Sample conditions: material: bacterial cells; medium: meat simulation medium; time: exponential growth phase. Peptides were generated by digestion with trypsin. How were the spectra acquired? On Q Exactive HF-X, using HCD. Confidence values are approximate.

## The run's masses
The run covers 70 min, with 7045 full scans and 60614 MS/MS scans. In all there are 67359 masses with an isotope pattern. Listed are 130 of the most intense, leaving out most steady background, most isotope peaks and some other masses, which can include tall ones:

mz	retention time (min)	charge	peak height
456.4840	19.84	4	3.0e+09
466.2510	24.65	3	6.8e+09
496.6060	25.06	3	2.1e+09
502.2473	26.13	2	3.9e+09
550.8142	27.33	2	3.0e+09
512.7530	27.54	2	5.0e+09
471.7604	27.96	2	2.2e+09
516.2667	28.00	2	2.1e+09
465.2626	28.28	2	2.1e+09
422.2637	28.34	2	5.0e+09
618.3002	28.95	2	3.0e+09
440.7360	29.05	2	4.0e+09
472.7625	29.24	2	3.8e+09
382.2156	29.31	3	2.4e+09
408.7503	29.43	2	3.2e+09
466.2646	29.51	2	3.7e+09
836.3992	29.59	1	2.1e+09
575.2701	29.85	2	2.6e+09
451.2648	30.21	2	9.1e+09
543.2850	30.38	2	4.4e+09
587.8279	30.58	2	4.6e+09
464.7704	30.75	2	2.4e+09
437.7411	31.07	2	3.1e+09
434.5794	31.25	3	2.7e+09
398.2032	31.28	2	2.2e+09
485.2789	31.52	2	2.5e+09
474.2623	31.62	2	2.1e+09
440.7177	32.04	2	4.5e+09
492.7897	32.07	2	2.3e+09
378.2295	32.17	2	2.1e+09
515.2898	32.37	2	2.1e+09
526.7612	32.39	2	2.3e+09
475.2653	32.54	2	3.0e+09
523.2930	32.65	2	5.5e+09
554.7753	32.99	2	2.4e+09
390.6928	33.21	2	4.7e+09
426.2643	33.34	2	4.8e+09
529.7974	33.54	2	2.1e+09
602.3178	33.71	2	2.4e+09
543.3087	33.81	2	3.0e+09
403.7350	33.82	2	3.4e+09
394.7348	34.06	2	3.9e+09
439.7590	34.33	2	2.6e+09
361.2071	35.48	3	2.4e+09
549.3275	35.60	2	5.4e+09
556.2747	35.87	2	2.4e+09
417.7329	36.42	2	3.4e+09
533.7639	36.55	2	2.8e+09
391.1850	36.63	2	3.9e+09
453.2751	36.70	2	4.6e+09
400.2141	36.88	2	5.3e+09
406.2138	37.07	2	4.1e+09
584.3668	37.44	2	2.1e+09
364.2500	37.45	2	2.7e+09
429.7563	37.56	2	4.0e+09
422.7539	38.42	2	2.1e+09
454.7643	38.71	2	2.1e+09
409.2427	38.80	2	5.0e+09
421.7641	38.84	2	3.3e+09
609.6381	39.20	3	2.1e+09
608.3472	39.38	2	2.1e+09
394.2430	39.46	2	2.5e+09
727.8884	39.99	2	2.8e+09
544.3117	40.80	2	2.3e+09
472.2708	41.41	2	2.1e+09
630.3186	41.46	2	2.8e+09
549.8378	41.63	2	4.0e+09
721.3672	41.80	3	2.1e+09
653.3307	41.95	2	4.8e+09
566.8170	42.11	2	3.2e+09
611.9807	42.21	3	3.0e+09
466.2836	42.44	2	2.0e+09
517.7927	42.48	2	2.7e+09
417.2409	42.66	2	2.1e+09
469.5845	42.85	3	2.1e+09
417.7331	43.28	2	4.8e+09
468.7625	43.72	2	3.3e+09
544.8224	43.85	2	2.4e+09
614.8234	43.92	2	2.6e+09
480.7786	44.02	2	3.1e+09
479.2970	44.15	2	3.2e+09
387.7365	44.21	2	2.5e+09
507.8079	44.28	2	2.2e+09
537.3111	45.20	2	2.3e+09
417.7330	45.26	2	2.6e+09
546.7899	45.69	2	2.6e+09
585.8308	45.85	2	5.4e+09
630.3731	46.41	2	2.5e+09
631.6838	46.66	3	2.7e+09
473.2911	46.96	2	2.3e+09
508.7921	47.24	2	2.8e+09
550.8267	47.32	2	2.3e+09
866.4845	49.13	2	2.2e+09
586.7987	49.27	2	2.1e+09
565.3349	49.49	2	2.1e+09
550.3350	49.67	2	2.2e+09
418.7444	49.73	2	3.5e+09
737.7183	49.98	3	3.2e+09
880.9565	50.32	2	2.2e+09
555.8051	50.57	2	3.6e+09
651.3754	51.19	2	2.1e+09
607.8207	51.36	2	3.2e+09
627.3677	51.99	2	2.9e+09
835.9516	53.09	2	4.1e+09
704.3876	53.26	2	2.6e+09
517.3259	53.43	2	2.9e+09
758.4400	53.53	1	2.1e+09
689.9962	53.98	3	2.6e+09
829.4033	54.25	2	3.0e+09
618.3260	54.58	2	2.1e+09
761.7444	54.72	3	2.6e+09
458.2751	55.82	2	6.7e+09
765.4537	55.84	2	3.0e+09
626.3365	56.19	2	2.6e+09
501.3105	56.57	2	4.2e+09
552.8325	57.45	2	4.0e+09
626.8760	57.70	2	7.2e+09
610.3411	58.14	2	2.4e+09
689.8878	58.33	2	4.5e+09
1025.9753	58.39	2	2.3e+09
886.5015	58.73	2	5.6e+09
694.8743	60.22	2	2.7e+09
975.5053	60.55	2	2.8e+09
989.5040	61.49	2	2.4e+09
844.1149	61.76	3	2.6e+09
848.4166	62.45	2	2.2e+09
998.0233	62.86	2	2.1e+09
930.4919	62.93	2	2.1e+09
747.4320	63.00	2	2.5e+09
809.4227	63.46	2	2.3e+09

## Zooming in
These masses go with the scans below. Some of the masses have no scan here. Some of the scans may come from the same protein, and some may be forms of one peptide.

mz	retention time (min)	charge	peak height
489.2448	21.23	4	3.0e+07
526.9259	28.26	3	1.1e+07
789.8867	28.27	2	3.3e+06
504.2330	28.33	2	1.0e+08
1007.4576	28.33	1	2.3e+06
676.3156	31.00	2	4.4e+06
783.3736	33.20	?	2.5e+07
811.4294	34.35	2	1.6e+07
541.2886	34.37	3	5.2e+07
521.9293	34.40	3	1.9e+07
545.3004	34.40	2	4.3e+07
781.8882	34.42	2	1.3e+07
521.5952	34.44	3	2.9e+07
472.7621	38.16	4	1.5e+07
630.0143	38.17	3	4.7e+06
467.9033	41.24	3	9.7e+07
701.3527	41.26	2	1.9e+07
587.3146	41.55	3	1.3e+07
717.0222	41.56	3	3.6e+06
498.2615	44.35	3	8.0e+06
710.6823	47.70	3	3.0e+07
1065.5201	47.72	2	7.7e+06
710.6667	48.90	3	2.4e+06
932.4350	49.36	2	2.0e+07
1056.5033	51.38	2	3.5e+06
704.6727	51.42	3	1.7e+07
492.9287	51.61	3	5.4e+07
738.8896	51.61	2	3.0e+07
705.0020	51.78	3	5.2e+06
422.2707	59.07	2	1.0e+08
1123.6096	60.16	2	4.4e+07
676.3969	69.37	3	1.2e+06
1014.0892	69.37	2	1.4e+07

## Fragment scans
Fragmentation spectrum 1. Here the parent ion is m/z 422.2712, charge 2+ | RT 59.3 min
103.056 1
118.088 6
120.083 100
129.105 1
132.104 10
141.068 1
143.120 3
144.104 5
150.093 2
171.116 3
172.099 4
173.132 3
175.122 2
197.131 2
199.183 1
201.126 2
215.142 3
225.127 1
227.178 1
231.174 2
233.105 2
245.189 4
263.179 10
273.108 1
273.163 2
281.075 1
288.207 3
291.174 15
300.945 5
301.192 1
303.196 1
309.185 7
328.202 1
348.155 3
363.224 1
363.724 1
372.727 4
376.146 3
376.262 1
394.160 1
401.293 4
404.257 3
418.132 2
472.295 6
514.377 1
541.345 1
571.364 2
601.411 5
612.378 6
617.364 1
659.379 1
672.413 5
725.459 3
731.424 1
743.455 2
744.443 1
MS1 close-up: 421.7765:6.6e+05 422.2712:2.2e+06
Interpretation: no confident match

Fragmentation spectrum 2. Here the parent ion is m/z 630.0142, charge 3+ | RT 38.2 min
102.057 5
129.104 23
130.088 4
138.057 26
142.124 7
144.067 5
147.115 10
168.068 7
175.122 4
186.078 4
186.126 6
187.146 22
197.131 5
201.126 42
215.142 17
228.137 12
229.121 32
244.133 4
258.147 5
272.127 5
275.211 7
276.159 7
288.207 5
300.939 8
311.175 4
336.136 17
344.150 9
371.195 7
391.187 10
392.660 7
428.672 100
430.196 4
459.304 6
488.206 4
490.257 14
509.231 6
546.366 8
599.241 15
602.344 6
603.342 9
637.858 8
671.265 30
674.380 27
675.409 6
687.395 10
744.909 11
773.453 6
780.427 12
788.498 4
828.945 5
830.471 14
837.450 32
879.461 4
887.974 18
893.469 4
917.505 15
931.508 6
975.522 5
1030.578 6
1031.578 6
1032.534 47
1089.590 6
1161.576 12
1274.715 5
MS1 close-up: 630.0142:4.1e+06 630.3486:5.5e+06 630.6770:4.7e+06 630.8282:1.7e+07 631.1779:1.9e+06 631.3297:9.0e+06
Interpretation: LTNADVGKDADLESAIKK - 99%
Source protein: Cysteine--tRNA ligase (cysS, A0A9Q3SWX1)
Peak assignments:
102.06 → imm E
129.10 → y1-H2O
130.09 → y1-NH3
147.12 → y1
187.15 → a2
197.13 → b2-H2O
215.14 → b2
272.13 → internal DVG
275.21 → y2
311.18 → b3-H2O
430.20 → internal KDAD
546.37 → y5
637.86 → y12²⁺
675.41 → y6
687.40 → y13²⁺
744.91 → y14²⁺
780.43 → y15²⁺
788.50 → y7
828.95 → y16-NH3²⁺
837.45 → y16²⁺
879.46 → y17-NH3²⁺
887.97 → y17²⁺
1089.59 → y10
1274.72 → y12

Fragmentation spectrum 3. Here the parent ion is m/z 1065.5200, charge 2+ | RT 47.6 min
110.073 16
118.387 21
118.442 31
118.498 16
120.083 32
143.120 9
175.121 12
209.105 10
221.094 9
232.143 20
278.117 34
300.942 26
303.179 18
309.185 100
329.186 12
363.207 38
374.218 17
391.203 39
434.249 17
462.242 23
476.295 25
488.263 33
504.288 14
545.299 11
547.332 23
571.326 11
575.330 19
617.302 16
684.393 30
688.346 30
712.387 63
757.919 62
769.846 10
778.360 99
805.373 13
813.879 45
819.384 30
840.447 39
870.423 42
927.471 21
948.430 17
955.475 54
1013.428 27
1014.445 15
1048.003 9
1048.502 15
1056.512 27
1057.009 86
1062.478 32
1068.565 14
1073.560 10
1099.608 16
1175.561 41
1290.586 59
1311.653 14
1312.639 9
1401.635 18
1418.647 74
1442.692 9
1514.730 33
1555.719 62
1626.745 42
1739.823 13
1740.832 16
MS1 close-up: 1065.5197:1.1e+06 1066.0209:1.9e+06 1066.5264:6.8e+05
Interpretation: GYGILAHQDLNEMAENAAGR - 99%
Source protein: Cysteine--tRNA ligase (cysS, A0A9Q3SWX1)
Peak assignments:
110.07 → imm H
175.12 → y1
209.11 → internal AH
221.09 → b2
232.14 → y2
278.12 → b3
303.18 → y3
363.21 → a4
374.22 → y4
391.20 → b4
476.30 → a5
488.26 → y5
504.29 → b5
547.33 → a6
575.33 → b6
617.30 → y6
684.39 → a7
688.35 → y7
712.39 → b7
769.85 → y14-NH3²⁺
778.36 → y14²⁺
805.37 → y15-NH3²⁺
813.88 → y15²⁺
819.38 → y8
840.45 → b8
870.42 → y16²⁺
948.43 → y9
955.48 → b9
1056.51 → p-H2O²⁺
1057.01 → p-NH3²⁺
1062.48 → y10
1068.57 → b10
1175.56 → y11
1290.59 → y12
1311.65 → b12
1401.64 → y13-NH3
1418.65 → y13
1442.69 → b13
1555.72 → y14
1626.75 → y15
1739.82 → y16
1740.83 → y16 iso1

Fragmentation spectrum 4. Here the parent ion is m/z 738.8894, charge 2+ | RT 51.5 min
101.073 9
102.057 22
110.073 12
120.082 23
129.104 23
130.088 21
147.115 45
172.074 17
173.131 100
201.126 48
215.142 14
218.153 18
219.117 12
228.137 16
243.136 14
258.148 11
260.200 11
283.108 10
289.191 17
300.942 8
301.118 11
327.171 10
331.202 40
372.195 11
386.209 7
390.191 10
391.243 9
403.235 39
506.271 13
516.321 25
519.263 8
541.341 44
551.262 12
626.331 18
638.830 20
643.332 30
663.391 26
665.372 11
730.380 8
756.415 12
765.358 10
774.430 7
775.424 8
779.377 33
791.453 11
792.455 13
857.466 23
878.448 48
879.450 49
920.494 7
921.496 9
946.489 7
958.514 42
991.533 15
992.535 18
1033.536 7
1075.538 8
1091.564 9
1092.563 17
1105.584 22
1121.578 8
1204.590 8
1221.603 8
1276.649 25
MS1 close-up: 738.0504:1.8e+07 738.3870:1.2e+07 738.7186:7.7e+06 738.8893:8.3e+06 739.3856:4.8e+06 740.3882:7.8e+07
Interpretation: SLGNFTTIHDMLK - 99%
Source protein: Cysteine--tRNA ligase (cysS, A0A9Q3SWX1)
Peak assignments:
110.07 → imm H
120.08 → imm F
129.10 → y1-H2O
130.09 → y1-NH3
147.12 → y1
172.07 → internal GN
173.13 → a2
201.13 → b2
215.14 → internal TI
258.15 → b3
260.20 → y2
372.20 → b4
391.24 → y3
506.27 → y4
519.26 → b5
638.83 → y11²⁺
643.33 → y5
730.38 → p-NH3²⁺
756.42 → y6
857.47 → y7
958.51 → y8
1105.58 → y9
1276.65 → y11
Looks chimeric with: LGEHNIDVLEGNEQFINAAK [z=3] - y2 218.15, y3 289.19, y4 403.24, y5 516.32, b5 551.26, y6 663.39, b7 779.38, y7 791.45, b8 878.45, y8 920.49, b9 991.53, y10 1091.56

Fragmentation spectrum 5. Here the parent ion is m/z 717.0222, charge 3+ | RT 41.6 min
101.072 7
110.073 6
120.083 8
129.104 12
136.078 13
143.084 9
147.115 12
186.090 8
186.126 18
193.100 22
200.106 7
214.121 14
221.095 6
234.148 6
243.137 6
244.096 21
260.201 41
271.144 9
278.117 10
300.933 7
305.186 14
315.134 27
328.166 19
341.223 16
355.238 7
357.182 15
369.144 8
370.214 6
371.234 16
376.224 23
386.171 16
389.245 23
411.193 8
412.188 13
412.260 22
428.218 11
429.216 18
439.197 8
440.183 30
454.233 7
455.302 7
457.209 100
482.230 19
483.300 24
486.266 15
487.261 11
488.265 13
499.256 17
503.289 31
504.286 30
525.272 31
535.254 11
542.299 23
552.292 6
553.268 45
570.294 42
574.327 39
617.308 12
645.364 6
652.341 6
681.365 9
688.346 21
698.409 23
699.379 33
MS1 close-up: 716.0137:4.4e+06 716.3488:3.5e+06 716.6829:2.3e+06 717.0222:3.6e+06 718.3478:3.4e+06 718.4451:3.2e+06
Interpretation: GYGILAHQDLNEM[+15.9949]AENAAGR as its M+3 isotope - 60%
Source protein: Cysteine--tRNA ligase (cysS, A0A9Q3SWX1), if the peptide is right
Peak assignments:
101.07 → imm Q
110.07 → imm H
136.08 → imm Y
193.10 → a2
221.10 → b2
278.12 → b3
488.27 → y5
504.29 → b5
617.31 → y6
688.35 → y7

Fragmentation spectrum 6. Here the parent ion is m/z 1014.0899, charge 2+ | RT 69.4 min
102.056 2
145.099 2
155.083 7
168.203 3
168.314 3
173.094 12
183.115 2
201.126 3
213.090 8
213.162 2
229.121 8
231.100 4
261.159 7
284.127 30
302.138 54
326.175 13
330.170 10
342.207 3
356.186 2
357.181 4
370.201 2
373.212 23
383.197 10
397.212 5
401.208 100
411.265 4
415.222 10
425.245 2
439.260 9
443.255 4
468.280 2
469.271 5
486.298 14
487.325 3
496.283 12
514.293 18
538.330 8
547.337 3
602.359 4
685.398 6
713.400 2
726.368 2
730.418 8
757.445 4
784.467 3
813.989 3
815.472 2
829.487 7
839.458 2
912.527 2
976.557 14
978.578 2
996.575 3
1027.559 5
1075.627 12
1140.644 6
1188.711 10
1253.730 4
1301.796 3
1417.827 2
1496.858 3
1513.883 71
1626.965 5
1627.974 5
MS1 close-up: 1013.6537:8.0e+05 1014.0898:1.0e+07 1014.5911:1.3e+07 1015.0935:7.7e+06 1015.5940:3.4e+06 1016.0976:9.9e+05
Interpretation: ATEVIPDIIVFVQDLINK - 99%
Source protein: Cysteine--tRNA ligase (cysS, A0A9Q3SWX1)
Peak assignments:
102.06 → imm E
145.10 → a2
155.08 → b2-H2O
173.09 → b2
201.13 → internal EV-CO
213.09 → internal PD
213.16 → internal VI
229.12 → internal EV
231.10 → internal TE
261.16 → y2
284.13 → b3-H2O
302.14 → b3
326.18 → internal IPD
330.17 → internal TEV
342.21 → internal EVI
357.18 → internal QDL
373.21 → a4
383.20 → b4-H2O
401.21 → b4
425.25 → internal VIPD
439.26 → internal EVIP
443.26 → internal TEVI
486.30 → a5
487.33 → y4
496.28 → b5-H2O
514.29 → b5
538.33 → internal PDIIV
602.36 → y5
685.40 → internal PDIIVF
726.37 → b7
730.42 → y6
757.45 → y13²⁺
813.99 → y14²⁺
829.49 → y7
839.46 → b8
976.56 → y8
1075.63 → y9
1188.71 → y10
1301.80 → y11
1496.86 → y13-NH3
1513.88 → y13
1626.97 → y14
1627.97 → y14 iso1

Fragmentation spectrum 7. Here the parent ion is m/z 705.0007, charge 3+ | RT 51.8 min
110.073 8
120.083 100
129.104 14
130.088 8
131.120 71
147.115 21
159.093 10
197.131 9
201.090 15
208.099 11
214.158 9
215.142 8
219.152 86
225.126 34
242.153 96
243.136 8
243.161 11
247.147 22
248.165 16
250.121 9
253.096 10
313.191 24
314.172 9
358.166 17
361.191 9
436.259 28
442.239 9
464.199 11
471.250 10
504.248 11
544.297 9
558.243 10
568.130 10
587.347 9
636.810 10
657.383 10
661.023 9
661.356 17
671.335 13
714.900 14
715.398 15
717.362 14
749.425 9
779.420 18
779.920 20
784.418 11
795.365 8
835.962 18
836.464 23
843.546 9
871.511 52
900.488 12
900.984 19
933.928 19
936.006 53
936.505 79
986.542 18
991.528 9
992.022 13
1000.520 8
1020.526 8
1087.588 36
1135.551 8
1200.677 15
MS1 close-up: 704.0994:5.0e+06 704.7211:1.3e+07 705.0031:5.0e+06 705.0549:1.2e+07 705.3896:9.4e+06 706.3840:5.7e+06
Interpretation: FVNYWMHN[+0.9840]GFVNVNNEK - 98%
Source protein: Cysteine--tRNA ligase (cysS, A0A9Q3SWX1)
Peak assignments:
110.07 → imm H
120.08 → imm F
129.10 → y1-H2O
130.09 → y1-NH3
147.12 → y1
159.09 → imm W
219.15 → a2
247.15 → b2
313.19 → internal VNV
361.19 → b3
464.20 → internal NYW
504.25 → y4
636.81 → y11²⁺
717.36 → y6
795.37 → y13²⁺
933.93 → y15²⁺
1020.53 → y9
1135.55 → y10

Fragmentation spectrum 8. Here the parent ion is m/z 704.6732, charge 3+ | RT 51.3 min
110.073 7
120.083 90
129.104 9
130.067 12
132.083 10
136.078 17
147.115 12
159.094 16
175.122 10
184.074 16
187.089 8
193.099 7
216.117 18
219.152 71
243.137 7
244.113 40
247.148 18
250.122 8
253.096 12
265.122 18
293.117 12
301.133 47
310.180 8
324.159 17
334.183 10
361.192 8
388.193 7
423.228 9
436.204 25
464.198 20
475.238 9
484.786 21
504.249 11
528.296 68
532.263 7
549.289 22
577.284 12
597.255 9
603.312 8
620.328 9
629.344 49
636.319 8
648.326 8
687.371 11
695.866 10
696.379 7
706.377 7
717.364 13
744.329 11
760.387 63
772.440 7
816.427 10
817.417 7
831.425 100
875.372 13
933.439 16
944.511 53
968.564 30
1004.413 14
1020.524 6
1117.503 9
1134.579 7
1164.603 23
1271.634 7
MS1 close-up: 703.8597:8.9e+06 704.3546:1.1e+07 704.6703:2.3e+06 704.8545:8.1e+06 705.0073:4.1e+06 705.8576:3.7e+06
Compared with scan 7, this peptide measures about 0.98 Da lighter. Shared peaks include scan 7's b2, b3, y1, y4, y6 and y9. Shifted by that mass, divided by the ion's charge: scan 7's y10 to 1134.58, y11²⁺ to 636.32, y15²⁺ to 933.44.
Interpretation: FVNYWMHNGFVNVNNEK - 99%
Source protein: Cysteine--tRNA ligase (cysS, A0A9Q3SWX1)
Peak assignments:
110.07 → imm H
120.08 → imm F
129.10 → y1-H2O
136.08 → imm Y
147.12 → y1
159.09 → imm W
187.09 → y3-NH3²⁺
219.15 → a2
244.11 → y4-NH3²⁺
247.15 → b2
361.19 → b3
504.25 → y4
603.31 → y5
636.32 → y11²⁺
717.36 → y6
816.43 → y7
933.44 → y15²⁺
1020.52 → y9
1134.58 → y10
1271.63 → y11
Looks chimeric with: GWGYLAMTPGQAR [z=2] - y1 175.12, b3 301.13, b4 464.20, y5 528.30, b5 577.28, y6 629.34, b6 648.33, y7 760.39, y8 831.43, y9 944.51, y11 1164.60

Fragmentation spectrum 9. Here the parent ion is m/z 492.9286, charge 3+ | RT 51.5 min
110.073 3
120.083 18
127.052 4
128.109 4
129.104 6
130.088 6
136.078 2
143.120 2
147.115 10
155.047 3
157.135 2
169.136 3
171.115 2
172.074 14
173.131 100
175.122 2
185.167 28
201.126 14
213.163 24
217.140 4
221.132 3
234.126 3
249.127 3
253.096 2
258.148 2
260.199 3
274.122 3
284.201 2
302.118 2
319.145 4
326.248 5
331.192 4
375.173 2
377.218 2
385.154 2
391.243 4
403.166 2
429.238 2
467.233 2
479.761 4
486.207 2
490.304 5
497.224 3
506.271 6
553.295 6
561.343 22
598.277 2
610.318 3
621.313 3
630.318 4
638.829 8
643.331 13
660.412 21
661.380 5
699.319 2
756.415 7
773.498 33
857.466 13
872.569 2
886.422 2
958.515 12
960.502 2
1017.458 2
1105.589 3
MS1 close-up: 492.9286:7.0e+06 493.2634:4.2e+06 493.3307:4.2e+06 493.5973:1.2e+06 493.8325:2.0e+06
The same neutral mass as scan 4, at another charge and at about the same time. Recurring here: that scan's y3, y4, y5, y6, y7, y8, y9 and y11²⁺.
Interpretation: SLGNFTTIHDMLK - 99%
Source protein: Cysteine--tRNA ligase (cysS, A0A9Q3SWX1)
Peak assignments:
110.07 → imm H
120.08 → imm F
129.10 → y1-H2O
130.09 → y1-NH3
143.12 → internal LG-CO
147.12 → y1
171.12 → internal LG
172.07 → internal GN
173.13 → a2
201.13 → b2
221.13 → internal FT-CO
249.13 → internal FT
253.10 → internal HD
258.15 → b3
260.20 → y2
319.15 → internal GNF
391.24 → y3
429.24 → y7²⁺
467.23 → internal TIHD
479.76 → y8²⁺
497.22 → internal IHDM
506.27 → y4
553.30 → y9²⁺
610.32 → y10²⁺
630.32 → y11-NH3²⁺
638.83 → y11²⁺
643.33 → y5
756.42 → y6
857.47 → y7
958.52 → y8
1105.59 → y9
Looks chimeric with: LVIVALTTR [z=2] - y1 175.12, b2 213.16, b3 326.25, y3 377.22, y4 490.30, y5 561.34, y6 660.41, y7 773.50, y8 872.57

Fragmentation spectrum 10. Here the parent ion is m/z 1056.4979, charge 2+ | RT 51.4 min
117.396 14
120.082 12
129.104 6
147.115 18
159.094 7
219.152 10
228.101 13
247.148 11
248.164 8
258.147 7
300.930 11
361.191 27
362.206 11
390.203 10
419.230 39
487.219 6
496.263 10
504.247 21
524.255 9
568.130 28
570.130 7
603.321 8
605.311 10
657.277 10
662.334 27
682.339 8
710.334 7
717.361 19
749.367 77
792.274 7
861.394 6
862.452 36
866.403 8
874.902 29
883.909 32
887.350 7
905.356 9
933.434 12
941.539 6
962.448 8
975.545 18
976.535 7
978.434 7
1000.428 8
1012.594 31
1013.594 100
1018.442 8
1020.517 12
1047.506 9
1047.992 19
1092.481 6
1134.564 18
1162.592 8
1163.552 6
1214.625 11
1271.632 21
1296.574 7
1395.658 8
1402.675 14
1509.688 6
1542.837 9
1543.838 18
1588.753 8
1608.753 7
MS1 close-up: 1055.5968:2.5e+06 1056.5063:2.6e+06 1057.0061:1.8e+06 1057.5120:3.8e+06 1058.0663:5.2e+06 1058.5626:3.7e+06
The same neutral mass as scan 8, at another charge and at about the same time. The peaks in common include scan 8's y1, y4, y5, y6, y9, y10, y11 and y15²⁺.
Interpretation: FVNYWMHNGFVNVNNEK - 90%
Source protein: Cysteine--tRNA ligase (cysS, A0A9Q3SWX1)
Peak assignments:
120.08 → imm F
129.10 → y1-H2O
147.12 → y1
159.09 → imm W
219.15 → a2
247.15 → b2
258.15 → y2-H2O
361.19 → b3
390.20 → y3
487.22 → y4-NH3
496.26 → a4
504.25 → y4
524.26 → b4
603.32 → y5
682.34 → a5
710.33 → b5
717.36 → y6
933.43 → y15²⁺
978.43 → b7
1020.52 → y9
1047.51 → p-H2O²⁺
1047.99 → p-NH3²⁺
1092.48 → b8
1134.56 → y10
1271.63 → y11
1296.57 → b10
1395.66 → b11
1402.68 → y12
1509.69 → b12
1588.75 → y13
1608.75 → b13

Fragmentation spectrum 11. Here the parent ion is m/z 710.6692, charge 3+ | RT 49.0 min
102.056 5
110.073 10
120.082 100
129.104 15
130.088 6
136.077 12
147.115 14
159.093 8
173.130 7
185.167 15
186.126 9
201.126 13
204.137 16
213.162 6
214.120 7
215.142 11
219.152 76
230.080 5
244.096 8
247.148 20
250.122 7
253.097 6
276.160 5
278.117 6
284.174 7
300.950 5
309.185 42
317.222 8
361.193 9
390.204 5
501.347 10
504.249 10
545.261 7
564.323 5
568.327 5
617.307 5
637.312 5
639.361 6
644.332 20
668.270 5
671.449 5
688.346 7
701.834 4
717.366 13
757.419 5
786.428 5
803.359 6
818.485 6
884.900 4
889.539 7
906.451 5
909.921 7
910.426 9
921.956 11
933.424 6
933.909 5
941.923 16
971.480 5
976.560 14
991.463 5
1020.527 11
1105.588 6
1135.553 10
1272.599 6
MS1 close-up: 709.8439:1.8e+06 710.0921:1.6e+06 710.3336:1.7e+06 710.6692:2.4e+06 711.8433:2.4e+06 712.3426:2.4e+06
Interpretation: FVNYWM[+15.9949]HN[+0.9840]GFVNVNNEK as its M+1 isotope - 90%
Source protein: Cysteine--tRNA ligase (cysS, A0A9Q3SWX1)
Peak assignments:
102.06 → imm E
110.07 → imm H
120.08 → imm F
129.10 → y1-H2O
130.09 → y1-NH3
136.08 → imm Y
147.12 → y1
159.09 → imm W
186.13 → internal VN-CO
214.12 → internal VN
219.15 → a2
244.10 → internal NE
247.15 → b2
250.12 → internal NY-CO
253.10 → internal HN[+0.9840]
276.16 → y2
278.12 → internal NY
361.19 → b3
390.20 → y3
504.25 → y4
717.37 → y6
884.90 → y14²⁺
909.92 → y15-CH4SO²⁺
910.43 → y15-CH4SO²⁺ iso1
941.92 → y15²⁺
991.46 → y16²⁺
1020.53 → y9
1135.55 → y10

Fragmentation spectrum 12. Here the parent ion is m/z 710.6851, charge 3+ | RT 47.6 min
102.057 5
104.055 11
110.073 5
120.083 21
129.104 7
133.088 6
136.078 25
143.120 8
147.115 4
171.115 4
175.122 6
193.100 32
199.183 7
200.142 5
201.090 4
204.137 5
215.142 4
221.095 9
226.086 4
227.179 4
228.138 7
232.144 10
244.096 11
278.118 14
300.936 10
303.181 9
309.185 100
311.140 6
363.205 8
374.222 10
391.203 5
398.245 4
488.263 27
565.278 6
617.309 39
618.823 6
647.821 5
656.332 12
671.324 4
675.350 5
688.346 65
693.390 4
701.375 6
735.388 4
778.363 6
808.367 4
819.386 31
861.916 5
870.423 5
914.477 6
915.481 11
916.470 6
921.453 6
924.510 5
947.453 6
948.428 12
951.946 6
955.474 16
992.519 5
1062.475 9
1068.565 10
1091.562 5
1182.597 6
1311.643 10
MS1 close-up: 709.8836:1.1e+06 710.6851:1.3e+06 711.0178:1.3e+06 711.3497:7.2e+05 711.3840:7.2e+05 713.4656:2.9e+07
The same neutral mass as scan 3, in a different charge state and at about the same time. The peaks in common include that scan's y5, y6, y7, y8, y9, y10, y14²⁺ and y16²⁺.
Interpretation: GYGILAHQDLNEMAENAAGR - 99%
Source protein: Cysteine--tRNA ligase (cysS, A0A9Q3SWX1)
Peak assignments:
102.06 → imm E
104.06 → imm M
110.07 → imm H
136.08 → imm Y
143.12 → internal GI-CO
171.12 → internal GI
175.12 → y1
193.10 → a2
199.18 → internal IL-CO
200.14 → internal LN-CO
201.09 → internal AE
221.10 → b2
227.18 → internal IL
228.14 → internal LN
232.14 → y2
244.10 → internal QD
278.12 → b3
303.18 → y3
363.21 → a4
374.22 → y4
391.20 → b4
488.26 → y5
617.31 → y6
647.82 → b12-NH3²⁺
656.33 → b12²⁺
671.32 → y7-NH3
688.35 → y7
778.36 → y14²⁺
819.39 → y8
861.92 → y16-NH3²⁺
870.42 → y16²⁺
948.43 → y9
955.47 → b9
1062.48 → y10
1068.57 → b10
1182.60 → b11
1311.64 → b12

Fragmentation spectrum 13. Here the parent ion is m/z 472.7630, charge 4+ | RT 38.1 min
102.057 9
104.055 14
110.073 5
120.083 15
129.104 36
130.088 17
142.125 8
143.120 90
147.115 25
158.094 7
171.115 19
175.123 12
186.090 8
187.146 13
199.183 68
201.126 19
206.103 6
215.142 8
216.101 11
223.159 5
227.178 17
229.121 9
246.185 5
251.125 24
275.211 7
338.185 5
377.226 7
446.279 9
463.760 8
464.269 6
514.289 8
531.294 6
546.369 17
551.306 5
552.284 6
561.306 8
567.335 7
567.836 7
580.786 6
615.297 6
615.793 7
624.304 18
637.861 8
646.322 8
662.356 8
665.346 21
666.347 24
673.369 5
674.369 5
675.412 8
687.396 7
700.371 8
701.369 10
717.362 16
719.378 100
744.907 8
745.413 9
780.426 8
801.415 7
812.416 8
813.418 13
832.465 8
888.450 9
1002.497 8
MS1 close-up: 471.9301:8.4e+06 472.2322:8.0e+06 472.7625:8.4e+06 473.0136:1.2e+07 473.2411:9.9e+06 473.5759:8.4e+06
Same neutral mass as scan 2, in a different charge state and at about the same time. Recurring here: scan 2's y1, y2, y5, y6, y12²⁺, y13²⁺, y14²⁺ and y15²⁺.
Interpretation: LTNADVGKDADLESAIKK - 90%
Source protein: Cysteine--tRNA ligase (cysS, A0A9Q3SWX1)
Peak assignments:
102.06 → imm E
129.10 → y1-H2O
130.09 → y1-NH3
147.12 → y1
187.15 → a2
215.14 → b2
275.21 → y2
546.37 → y5
637.86 → y12²⁺
675.41 → y6
687.40 → y13²⁺
744.91 → y14²⁺
745.41 → y14²⁺ iso1
780.43 → y15²⁺
Looks chimeric with: GISGTNSTWHMVK [z=3] - b2 171.12, y2 246.19, y3 377.23, y4 514.29, y5 700.37, y6 801.42, y7 888.45, y8 1002.50

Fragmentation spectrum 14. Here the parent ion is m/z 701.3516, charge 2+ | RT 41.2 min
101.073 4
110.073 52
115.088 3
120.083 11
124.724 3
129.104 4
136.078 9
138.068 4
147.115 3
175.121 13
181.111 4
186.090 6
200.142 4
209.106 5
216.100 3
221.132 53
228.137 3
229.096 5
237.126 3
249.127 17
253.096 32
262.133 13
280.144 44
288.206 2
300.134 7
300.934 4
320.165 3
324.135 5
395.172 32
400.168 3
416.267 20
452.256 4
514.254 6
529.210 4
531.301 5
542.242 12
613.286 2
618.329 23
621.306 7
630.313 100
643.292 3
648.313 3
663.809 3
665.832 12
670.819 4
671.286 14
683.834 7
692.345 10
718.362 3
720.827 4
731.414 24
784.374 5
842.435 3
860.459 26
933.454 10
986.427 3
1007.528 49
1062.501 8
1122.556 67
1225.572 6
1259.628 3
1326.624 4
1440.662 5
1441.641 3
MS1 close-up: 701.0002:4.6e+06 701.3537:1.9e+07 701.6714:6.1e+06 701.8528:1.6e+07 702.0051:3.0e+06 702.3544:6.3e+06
Interpretation: AAHDFELSDQIR - 99%
Source protein: Cysteine--tRNA ligase (cysS, A0A9Q3SWX1)
Peak assignments:
101.07 → imm Q
110.07 → imm H
115.09 → a2
120.08 → imm F
175.12 → y1
181.11 → internal AH-CO
209.11 → internal AH
253.10 → internal HD
262.13 → b3-H2O
280.14 → b3
288.21 → y2
324.14 → internal AHD
395.17 → b4
400.17 → internal HDF
416.27 → y3
529.21 → internal HDFE
542.24 → b5
618.33 → y5
621.31 → y10-H2O²⁺
630.31 → y10²⁺
643.29 → a6
665.83 → y11²⁺
671.29 → b6
692.35 → p-H2O²⁺
731.41 → y6
784.37 → b7
860.46 → y7
986.43 → b9
1007.53 → y8
1122.56 → y9
1259.63 → y10
Looks chimeric with: TFANNINTYEGGTHETGFK [z=3] - y1 147.12, b2 249.13, b3 320.17, y4 452.26, y6 718.36, y9 933.45, y10 1062.50, b11 1225.57, y13 1440.66

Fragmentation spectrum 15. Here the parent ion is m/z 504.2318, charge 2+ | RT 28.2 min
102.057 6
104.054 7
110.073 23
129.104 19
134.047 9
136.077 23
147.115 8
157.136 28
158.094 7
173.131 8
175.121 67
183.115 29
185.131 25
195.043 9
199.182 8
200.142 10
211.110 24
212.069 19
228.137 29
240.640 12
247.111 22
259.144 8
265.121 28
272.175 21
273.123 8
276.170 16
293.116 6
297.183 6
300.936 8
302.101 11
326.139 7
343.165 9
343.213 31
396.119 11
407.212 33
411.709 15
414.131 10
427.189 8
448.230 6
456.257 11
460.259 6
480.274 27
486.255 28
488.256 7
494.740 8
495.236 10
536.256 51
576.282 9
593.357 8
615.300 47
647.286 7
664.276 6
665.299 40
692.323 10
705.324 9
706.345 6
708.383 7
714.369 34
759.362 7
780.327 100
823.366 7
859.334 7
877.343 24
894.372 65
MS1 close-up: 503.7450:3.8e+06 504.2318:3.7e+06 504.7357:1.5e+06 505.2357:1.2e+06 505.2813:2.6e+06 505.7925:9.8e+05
Interpretation: LNDEEMTR - 99%
Source protein: Cysteine--tRNA ligase (cysS, A0A9Q3SWX1)
Peak assignments:
102.06 → imm E
104.05 → imm M
158.09 → y1-NH3
175.12 → y1
200.14 → a2
211.11 → b2-NH3
228.14 → b2
259.14 → y2-NH3
276.17 → y2
326.14 → b3-NH3
343.17 → b3
407.21 → y3
536.26 → y4
647.29 → y5-H2O
665.30 → y5
780.33 → y6
877.34 → y7-NH3
894.37 → y7

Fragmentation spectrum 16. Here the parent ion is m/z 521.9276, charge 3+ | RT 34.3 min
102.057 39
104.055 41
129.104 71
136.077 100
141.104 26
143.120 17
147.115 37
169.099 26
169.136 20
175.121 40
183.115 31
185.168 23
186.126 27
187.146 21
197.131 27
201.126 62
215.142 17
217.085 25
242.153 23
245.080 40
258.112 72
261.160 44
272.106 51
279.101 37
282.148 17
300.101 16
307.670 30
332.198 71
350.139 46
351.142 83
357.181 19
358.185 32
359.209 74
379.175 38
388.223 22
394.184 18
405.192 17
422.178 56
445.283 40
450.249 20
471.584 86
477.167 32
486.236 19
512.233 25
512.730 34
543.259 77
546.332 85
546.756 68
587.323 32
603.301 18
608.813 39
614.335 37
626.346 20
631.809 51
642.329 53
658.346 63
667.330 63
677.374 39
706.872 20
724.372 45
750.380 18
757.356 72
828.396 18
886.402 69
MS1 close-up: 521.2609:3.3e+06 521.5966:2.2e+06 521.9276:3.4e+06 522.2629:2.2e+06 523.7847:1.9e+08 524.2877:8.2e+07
Interpretation: AREEGVDEMTIANK as its M+1 isotope - 99%
Source protein: Cysteine--tRNA ligase (cysS, A0A9Q3SWX1)
Peak assignments:
102.06 → imm E
104.06 → imm M
129.10 → y1-H2O
147.12 → y1
261.16 → y2
332.20 → y3
445.28 → y4
486.24 → b4
543.26 → b5
546.33 → y5
614.34 → a6
642.33 → b6
677.37 → y6
757.36 → b7
886.40 → b8

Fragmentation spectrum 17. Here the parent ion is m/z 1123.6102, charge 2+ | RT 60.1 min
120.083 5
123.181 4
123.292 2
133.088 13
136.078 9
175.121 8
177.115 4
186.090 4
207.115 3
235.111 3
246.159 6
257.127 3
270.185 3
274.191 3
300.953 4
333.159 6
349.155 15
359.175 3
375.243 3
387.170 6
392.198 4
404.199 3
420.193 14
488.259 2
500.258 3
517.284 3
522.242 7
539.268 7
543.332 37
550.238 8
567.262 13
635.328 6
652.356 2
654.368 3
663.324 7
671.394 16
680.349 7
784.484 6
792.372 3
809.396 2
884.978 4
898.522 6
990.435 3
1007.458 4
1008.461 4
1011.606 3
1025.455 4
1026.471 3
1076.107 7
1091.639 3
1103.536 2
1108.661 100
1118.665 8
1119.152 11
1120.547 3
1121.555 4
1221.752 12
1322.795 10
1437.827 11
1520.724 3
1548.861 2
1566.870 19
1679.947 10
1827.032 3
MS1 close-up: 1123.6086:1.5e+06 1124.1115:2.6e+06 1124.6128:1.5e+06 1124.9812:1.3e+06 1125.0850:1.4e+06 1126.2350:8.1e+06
Interpretation: YANAFIEDTLPLNIQPATVR - 99%
Source protein: Cysteine--tRNA ligase (cysS, A0A9Q3SWX1)
Peak assignments:
120.08 → imm F
136.08 → imm Y
175.12 → y1
186.09 → internal AN
207.12 → a2
235.11 → b2
257.13 → internal ANA
274.19 → y2
333.16 → internal NAF
349.16 → b3
375.24 → y3
392.20 → a4
404.20 → internal ANAF
420.19 → b4
539.27 → a5
543.33 → y5
550.24 → b5-NH3
567.26 → b5
652.36 → a6
654.37 → y6-NH3
663.32 → b6-NH3
671.39 → y6
680.35 → b6
784.48 → y7
792.37 → b7-NH3
809.40 → b7
898.52 → y8
1007.46 → b9-H2O
1008.46 → b9-H2O iso1
1011.61 → y9
1091.64 → y10-NH3
1108.66 → y10
1120.55 → b10-H2O
1121.56 → b10-H2O iso1
1221.75 → y11
1322.80 → y12
1437.83 → y13
1548.86 → y14-H2O
1566.87 → y14
1679.95 → y15
1827.03 → y16

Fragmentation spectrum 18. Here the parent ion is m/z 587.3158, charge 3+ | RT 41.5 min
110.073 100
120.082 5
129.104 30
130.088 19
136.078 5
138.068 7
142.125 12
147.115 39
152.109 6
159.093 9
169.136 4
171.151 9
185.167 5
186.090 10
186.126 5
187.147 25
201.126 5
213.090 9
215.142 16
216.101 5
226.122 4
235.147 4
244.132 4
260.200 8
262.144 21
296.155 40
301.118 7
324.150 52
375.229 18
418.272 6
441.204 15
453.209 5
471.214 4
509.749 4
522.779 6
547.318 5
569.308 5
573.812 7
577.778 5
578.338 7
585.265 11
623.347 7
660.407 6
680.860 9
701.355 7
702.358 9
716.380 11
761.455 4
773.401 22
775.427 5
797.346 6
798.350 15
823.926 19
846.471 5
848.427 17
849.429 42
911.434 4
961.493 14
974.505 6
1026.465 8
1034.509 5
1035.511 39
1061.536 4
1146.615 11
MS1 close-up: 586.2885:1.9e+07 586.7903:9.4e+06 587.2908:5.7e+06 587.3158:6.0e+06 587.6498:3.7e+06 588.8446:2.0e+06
Against scan 2, this peptide measures about 128.10 Da lighter. Recurring here: scan 2's b2 and y1. Shifted by that mass: that scan's y5 to 418.27 (y4 here), y6 to 547.32 (y5 here), y7 to 660.41 (y6 here), y10 to 961.49 (y9 here), y12 to 1146.62 (y11 here).
Interpretation: LTNADVGKDADLESAIK - 99%
Source protein: Cysteine--tRNA ligase (cysS, A0A9Q3SWX1)
Peak assignments:
129.10 → y1-H2O
130.09 → y1-NH3
147.12 → y1
187.15 → a2
201.13 → y4-NH3²⁺
215.14 → b2
260.20 → y2
301.12 → internal NAD
418.27 → y4
547.32 → y5
573.81 → y11²⁺
623.35 → y12²⁺
660.41 → y6
680.86 → y13²⁺
716.38 → y14²⁺
773.40 → y15²⁺
775.43 → y7
823.93 → y16²⁺
846.47 → y8
961.49 → y9
1146.62 → y11
Looks chimeric with: HWFNPDLDK [z=2] - y2 262.14, b2 324.15, y3 375.23, b4 585.27, y6 701.36, b6 797.35, y7 848.43, y8 1034.51

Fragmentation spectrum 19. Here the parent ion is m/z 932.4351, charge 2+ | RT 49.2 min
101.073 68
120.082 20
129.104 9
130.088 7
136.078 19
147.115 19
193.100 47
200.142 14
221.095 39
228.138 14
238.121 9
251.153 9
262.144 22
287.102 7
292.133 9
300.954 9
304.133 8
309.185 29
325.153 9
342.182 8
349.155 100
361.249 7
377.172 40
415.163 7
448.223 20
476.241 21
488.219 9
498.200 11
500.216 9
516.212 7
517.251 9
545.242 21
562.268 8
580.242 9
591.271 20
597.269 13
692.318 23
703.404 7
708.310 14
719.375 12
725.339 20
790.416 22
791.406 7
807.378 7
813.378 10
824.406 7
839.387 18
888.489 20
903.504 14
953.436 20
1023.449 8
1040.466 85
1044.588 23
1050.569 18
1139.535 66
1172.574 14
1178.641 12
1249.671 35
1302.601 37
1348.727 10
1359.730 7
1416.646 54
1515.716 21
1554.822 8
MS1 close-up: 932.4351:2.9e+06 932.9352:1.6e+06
Interpretation: GYQVNYVSNFTDVDDK - 99%
Source protein: Cysteine--tRNA ligase (cysS, A0A9Q3SWX1)
Peak assignments:
101.07 → imm Q
120.08 → imm F
129.10 → y1-H2O
130.09 → y1-NH3
136.08 → imm Y
147.12 → y1
193.10 → a2
200.14 → internal QV-CO
221.10 → b2
228.14 → internal QV
262.14 → y2
292.13 → internal YQ
342.18 → internal QVN
349.16 → b3
377.17 → y3
448.22 → b4
476.24 → y4
545.24 → b5-NH3
562.27 → b5
591.27 → y5
692.32 → y6
708.31 → b6-NH3
725.34 → b6
807.38 → b7-NH3
824.41 → b7
839.39 → y7
953.44 → y8
1023.45 → y9-NH3
1040.47 → y9
1139.54 → y10
1302.60 → y11
1416.65 → y12
1515.72 → y13
Looks chimeric with: NGDQTVAQFIASQNGSVK [z=2] - b3 287.10, b4 415.16, b5 516.21, y7 719.38, y8 790.42, y9 903.50, y10 1050.57, y12 1249.67

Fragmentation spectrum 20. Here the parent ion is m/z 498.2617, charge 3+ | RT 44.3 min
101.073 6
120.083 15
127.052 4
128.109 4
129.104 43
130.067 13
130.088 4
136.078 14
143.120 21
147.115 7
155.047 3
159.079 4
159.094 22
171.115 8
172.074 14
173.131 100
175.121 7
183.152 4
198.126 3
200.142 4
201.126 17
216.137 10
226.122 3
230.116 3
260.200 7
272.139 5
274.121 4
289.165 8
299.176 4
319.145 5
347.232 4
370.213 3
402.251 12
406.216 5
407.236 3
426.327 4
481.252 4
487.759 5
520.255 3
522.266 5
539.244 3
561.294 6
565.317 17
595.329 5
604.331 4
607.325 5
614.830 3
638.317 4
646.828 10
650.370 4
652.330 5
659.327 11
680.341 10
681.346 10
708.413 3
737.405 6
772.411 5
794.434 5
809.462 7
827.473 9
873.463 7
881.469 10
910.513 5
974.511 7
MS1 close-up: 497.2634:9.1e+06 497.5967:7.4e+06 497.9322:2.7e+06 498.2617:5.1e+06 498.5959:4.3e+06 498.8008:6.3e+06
Against scan 4, this peptide measures about 16.00 Da heavier. Recurring here: that scan's b2, y1 and y2. Moved by the same mass: scan 4's y3 to 407.24, y4 to 522.27, y5 to 659.33, y6 to 772.41, y7 to 873.46.
Interpretation: SLGNFTTIHDM[+15.9949]LK - 99%
Source protein: Cysteine--tRNA ligase (cysS, A0A9Q3SWX1)
Peak assignments:
120.08 → imm F
129.10 → y1-H2O
130.09 → y1-NH3
147.12 → y1
173.13 → a2
201.13 → b2
260.20 → y2
319.15 → internal GNF
407.24 → y3
487.76 → y8²⁺
522.27 → y4
561.29 → y9²⁺
595.33 → y5-CH4SO
614.83 → y11-CH4SO²⁺
638.32 → y11-NH3²⁺
646.83 → y11²⁺
659.33 → y5
708.41 → y6-CH4SO
772.41 → y6
809.46 → y7-CH4SO
873.46 → y7
910.51 → y8-CH4SO
974.51 → y8

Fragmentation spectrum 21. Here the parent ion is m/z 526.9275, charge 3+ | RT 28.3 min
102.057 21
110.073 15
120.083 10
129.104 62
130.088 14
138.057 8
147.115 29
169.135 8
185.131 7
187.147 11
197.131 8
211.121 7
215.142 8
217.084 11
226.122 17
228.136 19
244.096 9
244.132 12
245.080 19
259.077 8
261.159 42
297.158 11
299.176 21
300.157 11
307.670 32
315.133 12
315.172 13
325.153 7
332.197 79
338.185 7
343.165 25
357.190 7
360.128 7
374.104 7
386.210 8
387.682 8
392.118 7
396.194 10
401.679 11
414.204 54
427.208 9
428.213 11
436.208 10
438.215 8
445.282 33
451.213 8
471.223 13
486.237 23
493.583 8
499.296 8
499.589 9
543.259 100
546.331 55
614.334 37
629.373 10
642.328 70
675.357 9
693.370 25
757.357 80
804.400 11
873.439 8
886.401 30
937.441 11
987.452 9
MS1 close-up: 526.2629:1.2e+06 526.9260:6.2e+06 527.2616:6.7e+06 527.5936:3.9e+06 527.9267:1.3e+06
Interpretation: AREEGVDEM[+15.9949]TIANK - 99%
Source protein: Cysteine--tRNA ligase (cysS, A0A9Q3SWX1)
Peak assignments:
102.06 → imm E
129.10 → y1-H2O
130.09 → y1-NH3
147.12 → y1
185.13 → internal IA
187.15 → internal TI-CO
197.13 → internal TI-H2O
211.12 → b2-NH3
215.14 → internal TI
217.08 → internal DE-CO
244.13 → y2-NH3
245.08 → internal DE
261.16 → y2
299.18 → internal IAN
315.17 → y3-NH3
332.20 → y3
338.19 → y6-H2O²⁺
357.19 → b3
374.10 → internal DEM[+15.9949]-H2O
392.12 → internal DEM[+15.9949]
445.28 → y4
451.21 → y12³⁺
486.24 → b4
543.26 → b5
546.33 → y5
614.33 → a6
629.37 → y6-CH4SO
642.33 → b6
675.36 → y6-H2O
693.37 → y6
757.36 → b7
804.40 → y7-H2O
873.44 → y8-CH4SO
886.40 → b8
937.44 → y8

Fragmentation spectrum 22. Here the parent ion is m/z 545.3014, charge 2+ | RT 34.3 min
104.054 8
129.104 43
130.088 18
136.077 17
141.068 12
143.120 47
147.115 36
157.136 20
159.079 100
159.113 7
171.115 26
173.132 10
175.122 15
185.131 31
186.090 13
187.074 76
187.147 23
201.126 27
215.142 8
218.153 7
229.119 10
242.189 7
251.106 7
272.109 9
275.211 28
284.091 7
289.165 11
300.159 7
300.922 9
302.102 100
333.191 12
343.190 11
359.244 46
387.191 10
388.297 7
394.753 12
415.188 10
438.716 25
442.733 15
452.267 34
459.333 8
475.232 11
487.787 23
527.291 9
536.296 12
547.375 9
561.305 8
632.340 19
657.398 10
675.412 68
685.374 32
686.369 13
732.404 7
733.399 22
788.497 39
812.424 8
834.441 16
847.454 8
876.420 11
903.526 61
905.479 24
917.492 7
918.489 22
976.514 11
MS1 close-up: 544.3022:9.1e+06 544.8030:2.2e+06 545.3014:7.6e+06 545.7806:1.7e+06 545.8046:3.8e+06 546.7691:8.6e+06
Compared with scan 2, this peptide measures about 798.43 Da lighter. Shared peaks include that scan's y1, y2, y6 and y7.
Interpretation: DADLESAIKK - 99%
Source protein: Cysteine--tRNA ligase (cysS, A0A9Q3SWX1)
Peak assignments:
129.10 → y1-H2O
130.09 → y1-NH3
147.12 → y1
157.14 → internal AI-CO
159.08 → a2
185.13 → internal AI
187.07 → b2
201.13 → internal DL-CO
229.12 → internal DL
242.19 → internal IK
275.21 → y2
284.09 → b3-H2O
300.16 → internal ADL
302.10 → b3
387.19 → a4
388.30 → y3
394.75 → y7²⁺
415.19 → b4
452.27 → y8²⁺
459.33 → y4
487.79 → y9²⁺
536.30 → p-H2O²⁺
657.40 → y6-H2O
675.41 → y6
788.50 → y7
903.53 → y8

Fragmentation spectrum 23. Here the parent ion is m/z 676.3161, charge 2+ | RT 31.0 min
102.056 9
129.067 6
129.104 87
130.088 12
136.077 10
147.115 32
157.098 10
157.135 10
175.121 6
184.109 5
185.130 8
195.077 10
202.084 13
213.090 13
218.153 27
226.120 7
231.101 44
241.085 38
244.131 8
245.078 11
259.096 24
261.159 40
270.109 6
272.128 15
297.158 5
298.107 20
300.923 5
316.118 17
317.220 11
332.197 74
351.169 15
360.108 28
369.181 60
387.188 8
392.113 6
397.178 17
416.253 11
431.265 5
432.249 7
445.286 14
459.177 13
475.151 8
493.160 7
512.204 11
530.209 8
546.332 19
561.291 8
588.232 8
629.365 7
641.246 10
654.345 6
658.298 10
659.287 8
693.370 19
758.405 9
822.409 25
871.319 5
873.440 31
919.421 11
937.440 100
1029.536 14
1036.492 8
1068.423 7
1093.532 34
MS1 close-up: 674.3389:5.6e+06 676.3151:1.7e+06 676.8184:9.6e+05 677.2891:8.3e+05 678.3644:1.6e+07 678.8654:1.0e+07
Compared with scan 21, the neutral mass is about 227.14 Da lighter. Shared peaks include scan 21's y1, y2, y3, y4, y5, y6 and y8. Moved by the same mass: that scan's b4 to 259.10 (b2 here), b5 to 316.12 (b3 here).
Interpretation: EEGVDEM[+15.9949]TIANK - 99%
Source protein: Cysteine--tRNA ligase (cysS, A0A9Q3SWX1)
Peak assignments:
102.06 → a1
129.10 → y1-H2O
130.09 → y1-NH3
147.12 → y1
157.10 → internal GV
157.14 → internal IA-CO
185.13 → internal IA
231.10 → a2
241.09 → b2-H2O
244.13 → y2-NH3
245.08 → internal DE
259.10 → b2
261.16 → y2
272.13 → internal GVD
298.11 → b3-H2O
316.12 → b3
332.20 → y3
397.18 → b4-H2O
445.29 → y4
512.20 → b5-H2O
546.33 → y5
629.37 → y6-CH4SO
641.25 → b6-H2O
693.37 → y6
822.41 → y7
873.44 → y8-CH4SO
919.42 → y8-H2O
937.44 → y8
1029.54 → y10-CH4SO
1093.53 → y10

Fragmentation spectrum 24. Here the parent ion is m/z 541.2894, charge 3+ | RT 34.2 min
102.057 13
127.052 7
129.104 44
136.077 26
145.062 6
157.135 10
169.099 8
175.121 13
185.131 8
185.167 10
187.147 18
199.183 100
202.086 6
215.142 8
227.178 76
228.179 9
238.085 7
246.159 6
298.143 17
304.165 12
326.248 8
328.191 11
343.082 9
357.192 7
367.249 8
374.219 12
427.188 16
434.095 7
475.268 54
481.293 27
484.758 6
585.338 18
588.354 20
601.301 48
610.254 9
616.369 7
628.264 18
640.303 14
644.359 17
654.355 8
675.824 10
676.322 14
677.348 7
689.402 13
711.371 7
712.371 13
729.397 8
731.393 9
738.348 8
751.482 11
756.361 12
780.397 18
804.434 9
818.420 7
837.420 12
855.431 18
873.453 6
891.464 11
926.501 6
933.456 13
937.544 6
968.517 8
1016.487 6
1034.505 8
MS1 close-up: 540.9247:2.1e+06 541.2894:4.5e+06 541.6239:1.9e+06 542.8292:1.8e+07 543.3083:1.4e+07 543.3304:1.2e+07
Interpretation: RPINYSSDTLTQAR - 99%
Source protein: Cysteine--tRNA ligase (cysS, A0A9Q3SWX1)
Peak assignments:
136.08 → imm Y
175.12 → y1
246.16 → y2
357.19 → y3-NH3
367.25 → b3
374.22 → y3
475.27 → y4
481.29 → b4
588.35 → y5
616.37 → a5
644.36 → b5
689.40 → y6
731.39 → b6
804.43 → y7
818.42 → b7
873.45 → y8-H2O
891.46 → y8
933.46 → b8
1016.49 → b9-H2O
1034.51 → b9

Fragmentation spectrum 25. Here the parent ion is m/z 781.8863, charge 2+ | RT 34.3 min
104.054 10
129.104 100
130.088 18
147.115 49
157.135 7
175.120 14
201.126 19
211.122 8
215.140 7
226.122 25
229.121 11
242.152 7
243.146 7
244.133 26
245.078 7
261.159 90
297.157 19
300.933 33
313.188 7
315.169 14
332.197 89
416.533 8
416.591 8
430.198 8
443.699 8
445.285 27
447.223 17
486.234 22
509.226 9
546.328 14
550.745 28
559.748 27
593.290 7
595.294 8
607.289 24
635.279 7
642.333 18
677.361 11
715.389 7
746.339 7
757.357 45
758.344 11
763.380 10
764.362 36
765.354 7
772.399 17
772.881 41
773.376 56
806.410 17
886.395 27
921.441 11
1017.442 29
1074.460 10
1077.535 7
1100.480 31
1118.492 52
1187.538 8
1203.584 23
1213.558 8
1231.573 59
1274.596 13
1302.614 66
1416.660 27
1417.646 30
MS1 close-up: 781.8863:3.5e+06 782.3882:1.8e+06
Compared with scan 21, this peptide measures about 16.00 Da lighter. Recurring here: that scan's b6, b7, b8, y1, y2, y3, y4 and y5. Shifted by that mass: scan 21's y6 to 677.36, y8 to 921.44.
Interpretation: AREEGVDEMTIANK - 99%
Source protein: Cysteine--tRNA ligase (cysS, A0A9Q3SWX1)
Peak assignments:
104.05 → imm M
129.10 → y1-H2O
130.09 → y1-NH3
147.12 → y1
211.12 → b2-NH3
215.14 → internal TI
243.15 → y2-H2O
244.13 → y2-NH3
245.08 → internal DE
261.16 → y2
315.17 → y3-NH3
332.20 → y3
443.70 → b8²⁺
445.29 → y4
486.23 → b4
509.23 → b9²⁺
546.33 → y5
550.75 → b10-H2O²⁺
559.75 → b10²⁺
607.29 → b11-H2O²⁺
642.33 → b6
677.36 → y6
757.36 → b7
772.88 → p-H2O²⁺
773.38 → p-NH3²⁺
806.41 → y7
886.40 → b8
921.44 → y8
1017.44 → b9
1077.54 → y10
1100.48 → b10-H2O
1118.49 → b10
1203.58 → a11
1213.56 → b11-H2O
1231.57 → b11
1302.61 → b12
1416.66 → b13

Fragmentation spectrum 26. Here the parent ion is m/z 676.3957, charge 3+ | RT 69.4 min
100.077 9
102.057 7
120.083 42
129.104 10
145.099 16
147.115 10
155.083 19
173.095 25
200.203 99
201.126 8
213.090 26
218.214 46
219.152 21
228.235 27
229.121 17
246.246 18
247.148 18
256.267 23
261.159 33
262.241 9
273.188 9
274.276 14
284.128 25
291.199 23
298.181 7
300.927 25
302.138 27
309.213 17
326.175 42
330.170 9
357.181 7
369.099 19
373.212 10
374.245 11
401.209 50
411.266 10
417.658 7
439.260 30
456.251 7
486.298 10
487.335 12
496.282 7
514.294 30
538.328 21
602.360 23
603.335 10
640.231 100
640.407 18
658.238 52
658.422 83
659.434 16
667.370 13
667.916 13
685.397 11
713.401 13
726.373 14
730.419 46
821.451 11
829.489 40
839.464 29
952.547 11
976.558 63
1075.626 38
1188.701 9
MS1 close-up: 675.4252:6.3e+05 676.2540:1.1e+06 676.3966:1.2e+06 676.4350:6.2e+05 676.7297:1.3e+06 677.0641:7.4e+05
Same neutral mass as scan 6, at another charge and at about the same time. Shared peaks include scan 6's b8, y2, y4, y5, y6, y7, y8 and y9.
Interpretation: ATEVIPDIIVFVQDLINK - 99%
Source protein: Cysteine--tRNA ligase (cysS, A0A9Q3SWX1)
Peak assignments:
102.06 → imm E
120.08 → imm F
129.10 → y1-H2O
145.10 → a2
147.12 → y1
155.08 → b2-H2O
173.10 → b2
261.16 → y2
284.13 → b3-H2O
302.14 → b3
326.18 → internal IPD
330.17 → internal TEV
357.18 → internal QDL
373.21 → a4
374.25 → y3
401.21 → b4
439.26 → internal EVIP
456.25 → internal VQDL
486.30 → a5
487.34 → y4
496.28 → b5-H2O
514.29 → b5
538.33 → internal PDIIV
602.36 → y5
685.40 → internal PDIIVF
726.37 → b7
730.42 → y6
821.45 → b8-H2O
829.49 → y7
839.46 → b8
952.55 → b9
976.56 → y8
1075.63 → y9

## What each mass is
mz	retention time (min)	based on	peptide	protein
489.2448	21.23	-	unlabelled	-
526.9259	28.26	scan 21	AREEGVDEM[+15.9949]TIANK	cysS
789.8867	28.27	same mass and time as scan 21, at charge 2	AREEGVDEM[+15.9949]TIANK	cysS
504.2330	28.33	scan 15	LNDEEMTR	cysS
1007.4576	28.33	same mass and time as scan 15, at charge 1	LNDEEMTR	cysS
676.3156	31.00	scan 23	EEGVDEM[+15.9949]TIANK	cysS
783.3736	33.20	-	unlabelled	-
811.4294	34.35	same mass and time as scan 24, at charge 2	RPINYSSDTLTQAR	cysS
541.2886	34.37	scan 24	RPINYSSDTLTQAR	cysS
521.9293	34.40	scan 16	AREEGVDEMTIANK as its M+1 isotope	cysS
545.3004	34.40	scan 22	DADLESAIKK	cysS
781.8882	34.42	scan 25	AREEGVDEMTIANK	cysS
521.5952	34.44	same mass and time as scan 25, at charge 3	AREEGVDEMTIANK	cysS
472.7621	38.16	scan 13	LTNADVGKDADLESAIKK	cysS
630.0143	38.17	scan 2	LTNADVGKDADLESAIKK	cysS
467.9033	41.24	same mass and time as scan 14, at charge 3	AAHDFELSDQIR	cysS
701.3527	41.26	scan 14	AAHDFELSDQIR	cysS
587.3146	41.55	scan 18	LTNADVGKDADLESAIK	cysS
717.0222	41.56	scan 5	GYGILAHQDLNEM[+15.9949]AENAAGR as its M+3 isotope (uncertain)	cysS, if the peptide is right
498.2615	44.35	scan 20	SLGNFTTIHDM[+15.9949]LK	cysS
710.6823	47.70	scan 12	GYGILAHQDLNEMAENAAGR	cysS
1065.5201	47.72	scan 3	GYGILAHQDLNEMAENAAGR	cysS
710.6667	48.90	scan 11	FVNYWM[+15.9949]HN[+0.9840]GFVNVNNEK as its M+1 isotope	cysS
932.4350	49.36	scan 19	GYQVNYVSNFTDVDDK	cysS
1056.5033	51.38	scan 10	FVNYWMHNGFVNVNNEK	cysS
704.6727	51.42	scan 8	FVNYWMHNGFVNVNNEK	cysS
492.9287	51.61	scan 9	SLGNFTTIHDMLK	cysS
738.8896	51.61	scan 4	SLGNFTTIHDMLK	cysS
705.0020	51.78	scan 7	FVNYWMHN[+0.9840]GFVNVNNEK	cysS
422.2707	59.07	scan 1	unlabelled	-
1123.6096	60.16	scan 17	YANAFIEDTLPLNIQPATVR	cysS
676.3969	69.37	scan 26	ATEVIPDIIVFVQDLINK	cysS
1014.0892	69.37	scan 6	ATEVIPDIIVFVQDLINK	cysS

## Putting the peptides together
- Scans 2, 3, 4, 6, 7, 8, 9, 10, 11, 12, 13, 14, 15, 16, 17, 18, 19, 20, 21, 22, 23, 24, 25 and 26: 14 peptides of Cysteine--tRNA ligase (cysS, A0A9Q3SWX1). These scans cover residues 58-73, 78-111, 114-131, 150-177, 254-270, 274-286, 305-318, 335-352 and 436-447 of its 469 residues. Scan 5 may belong here too.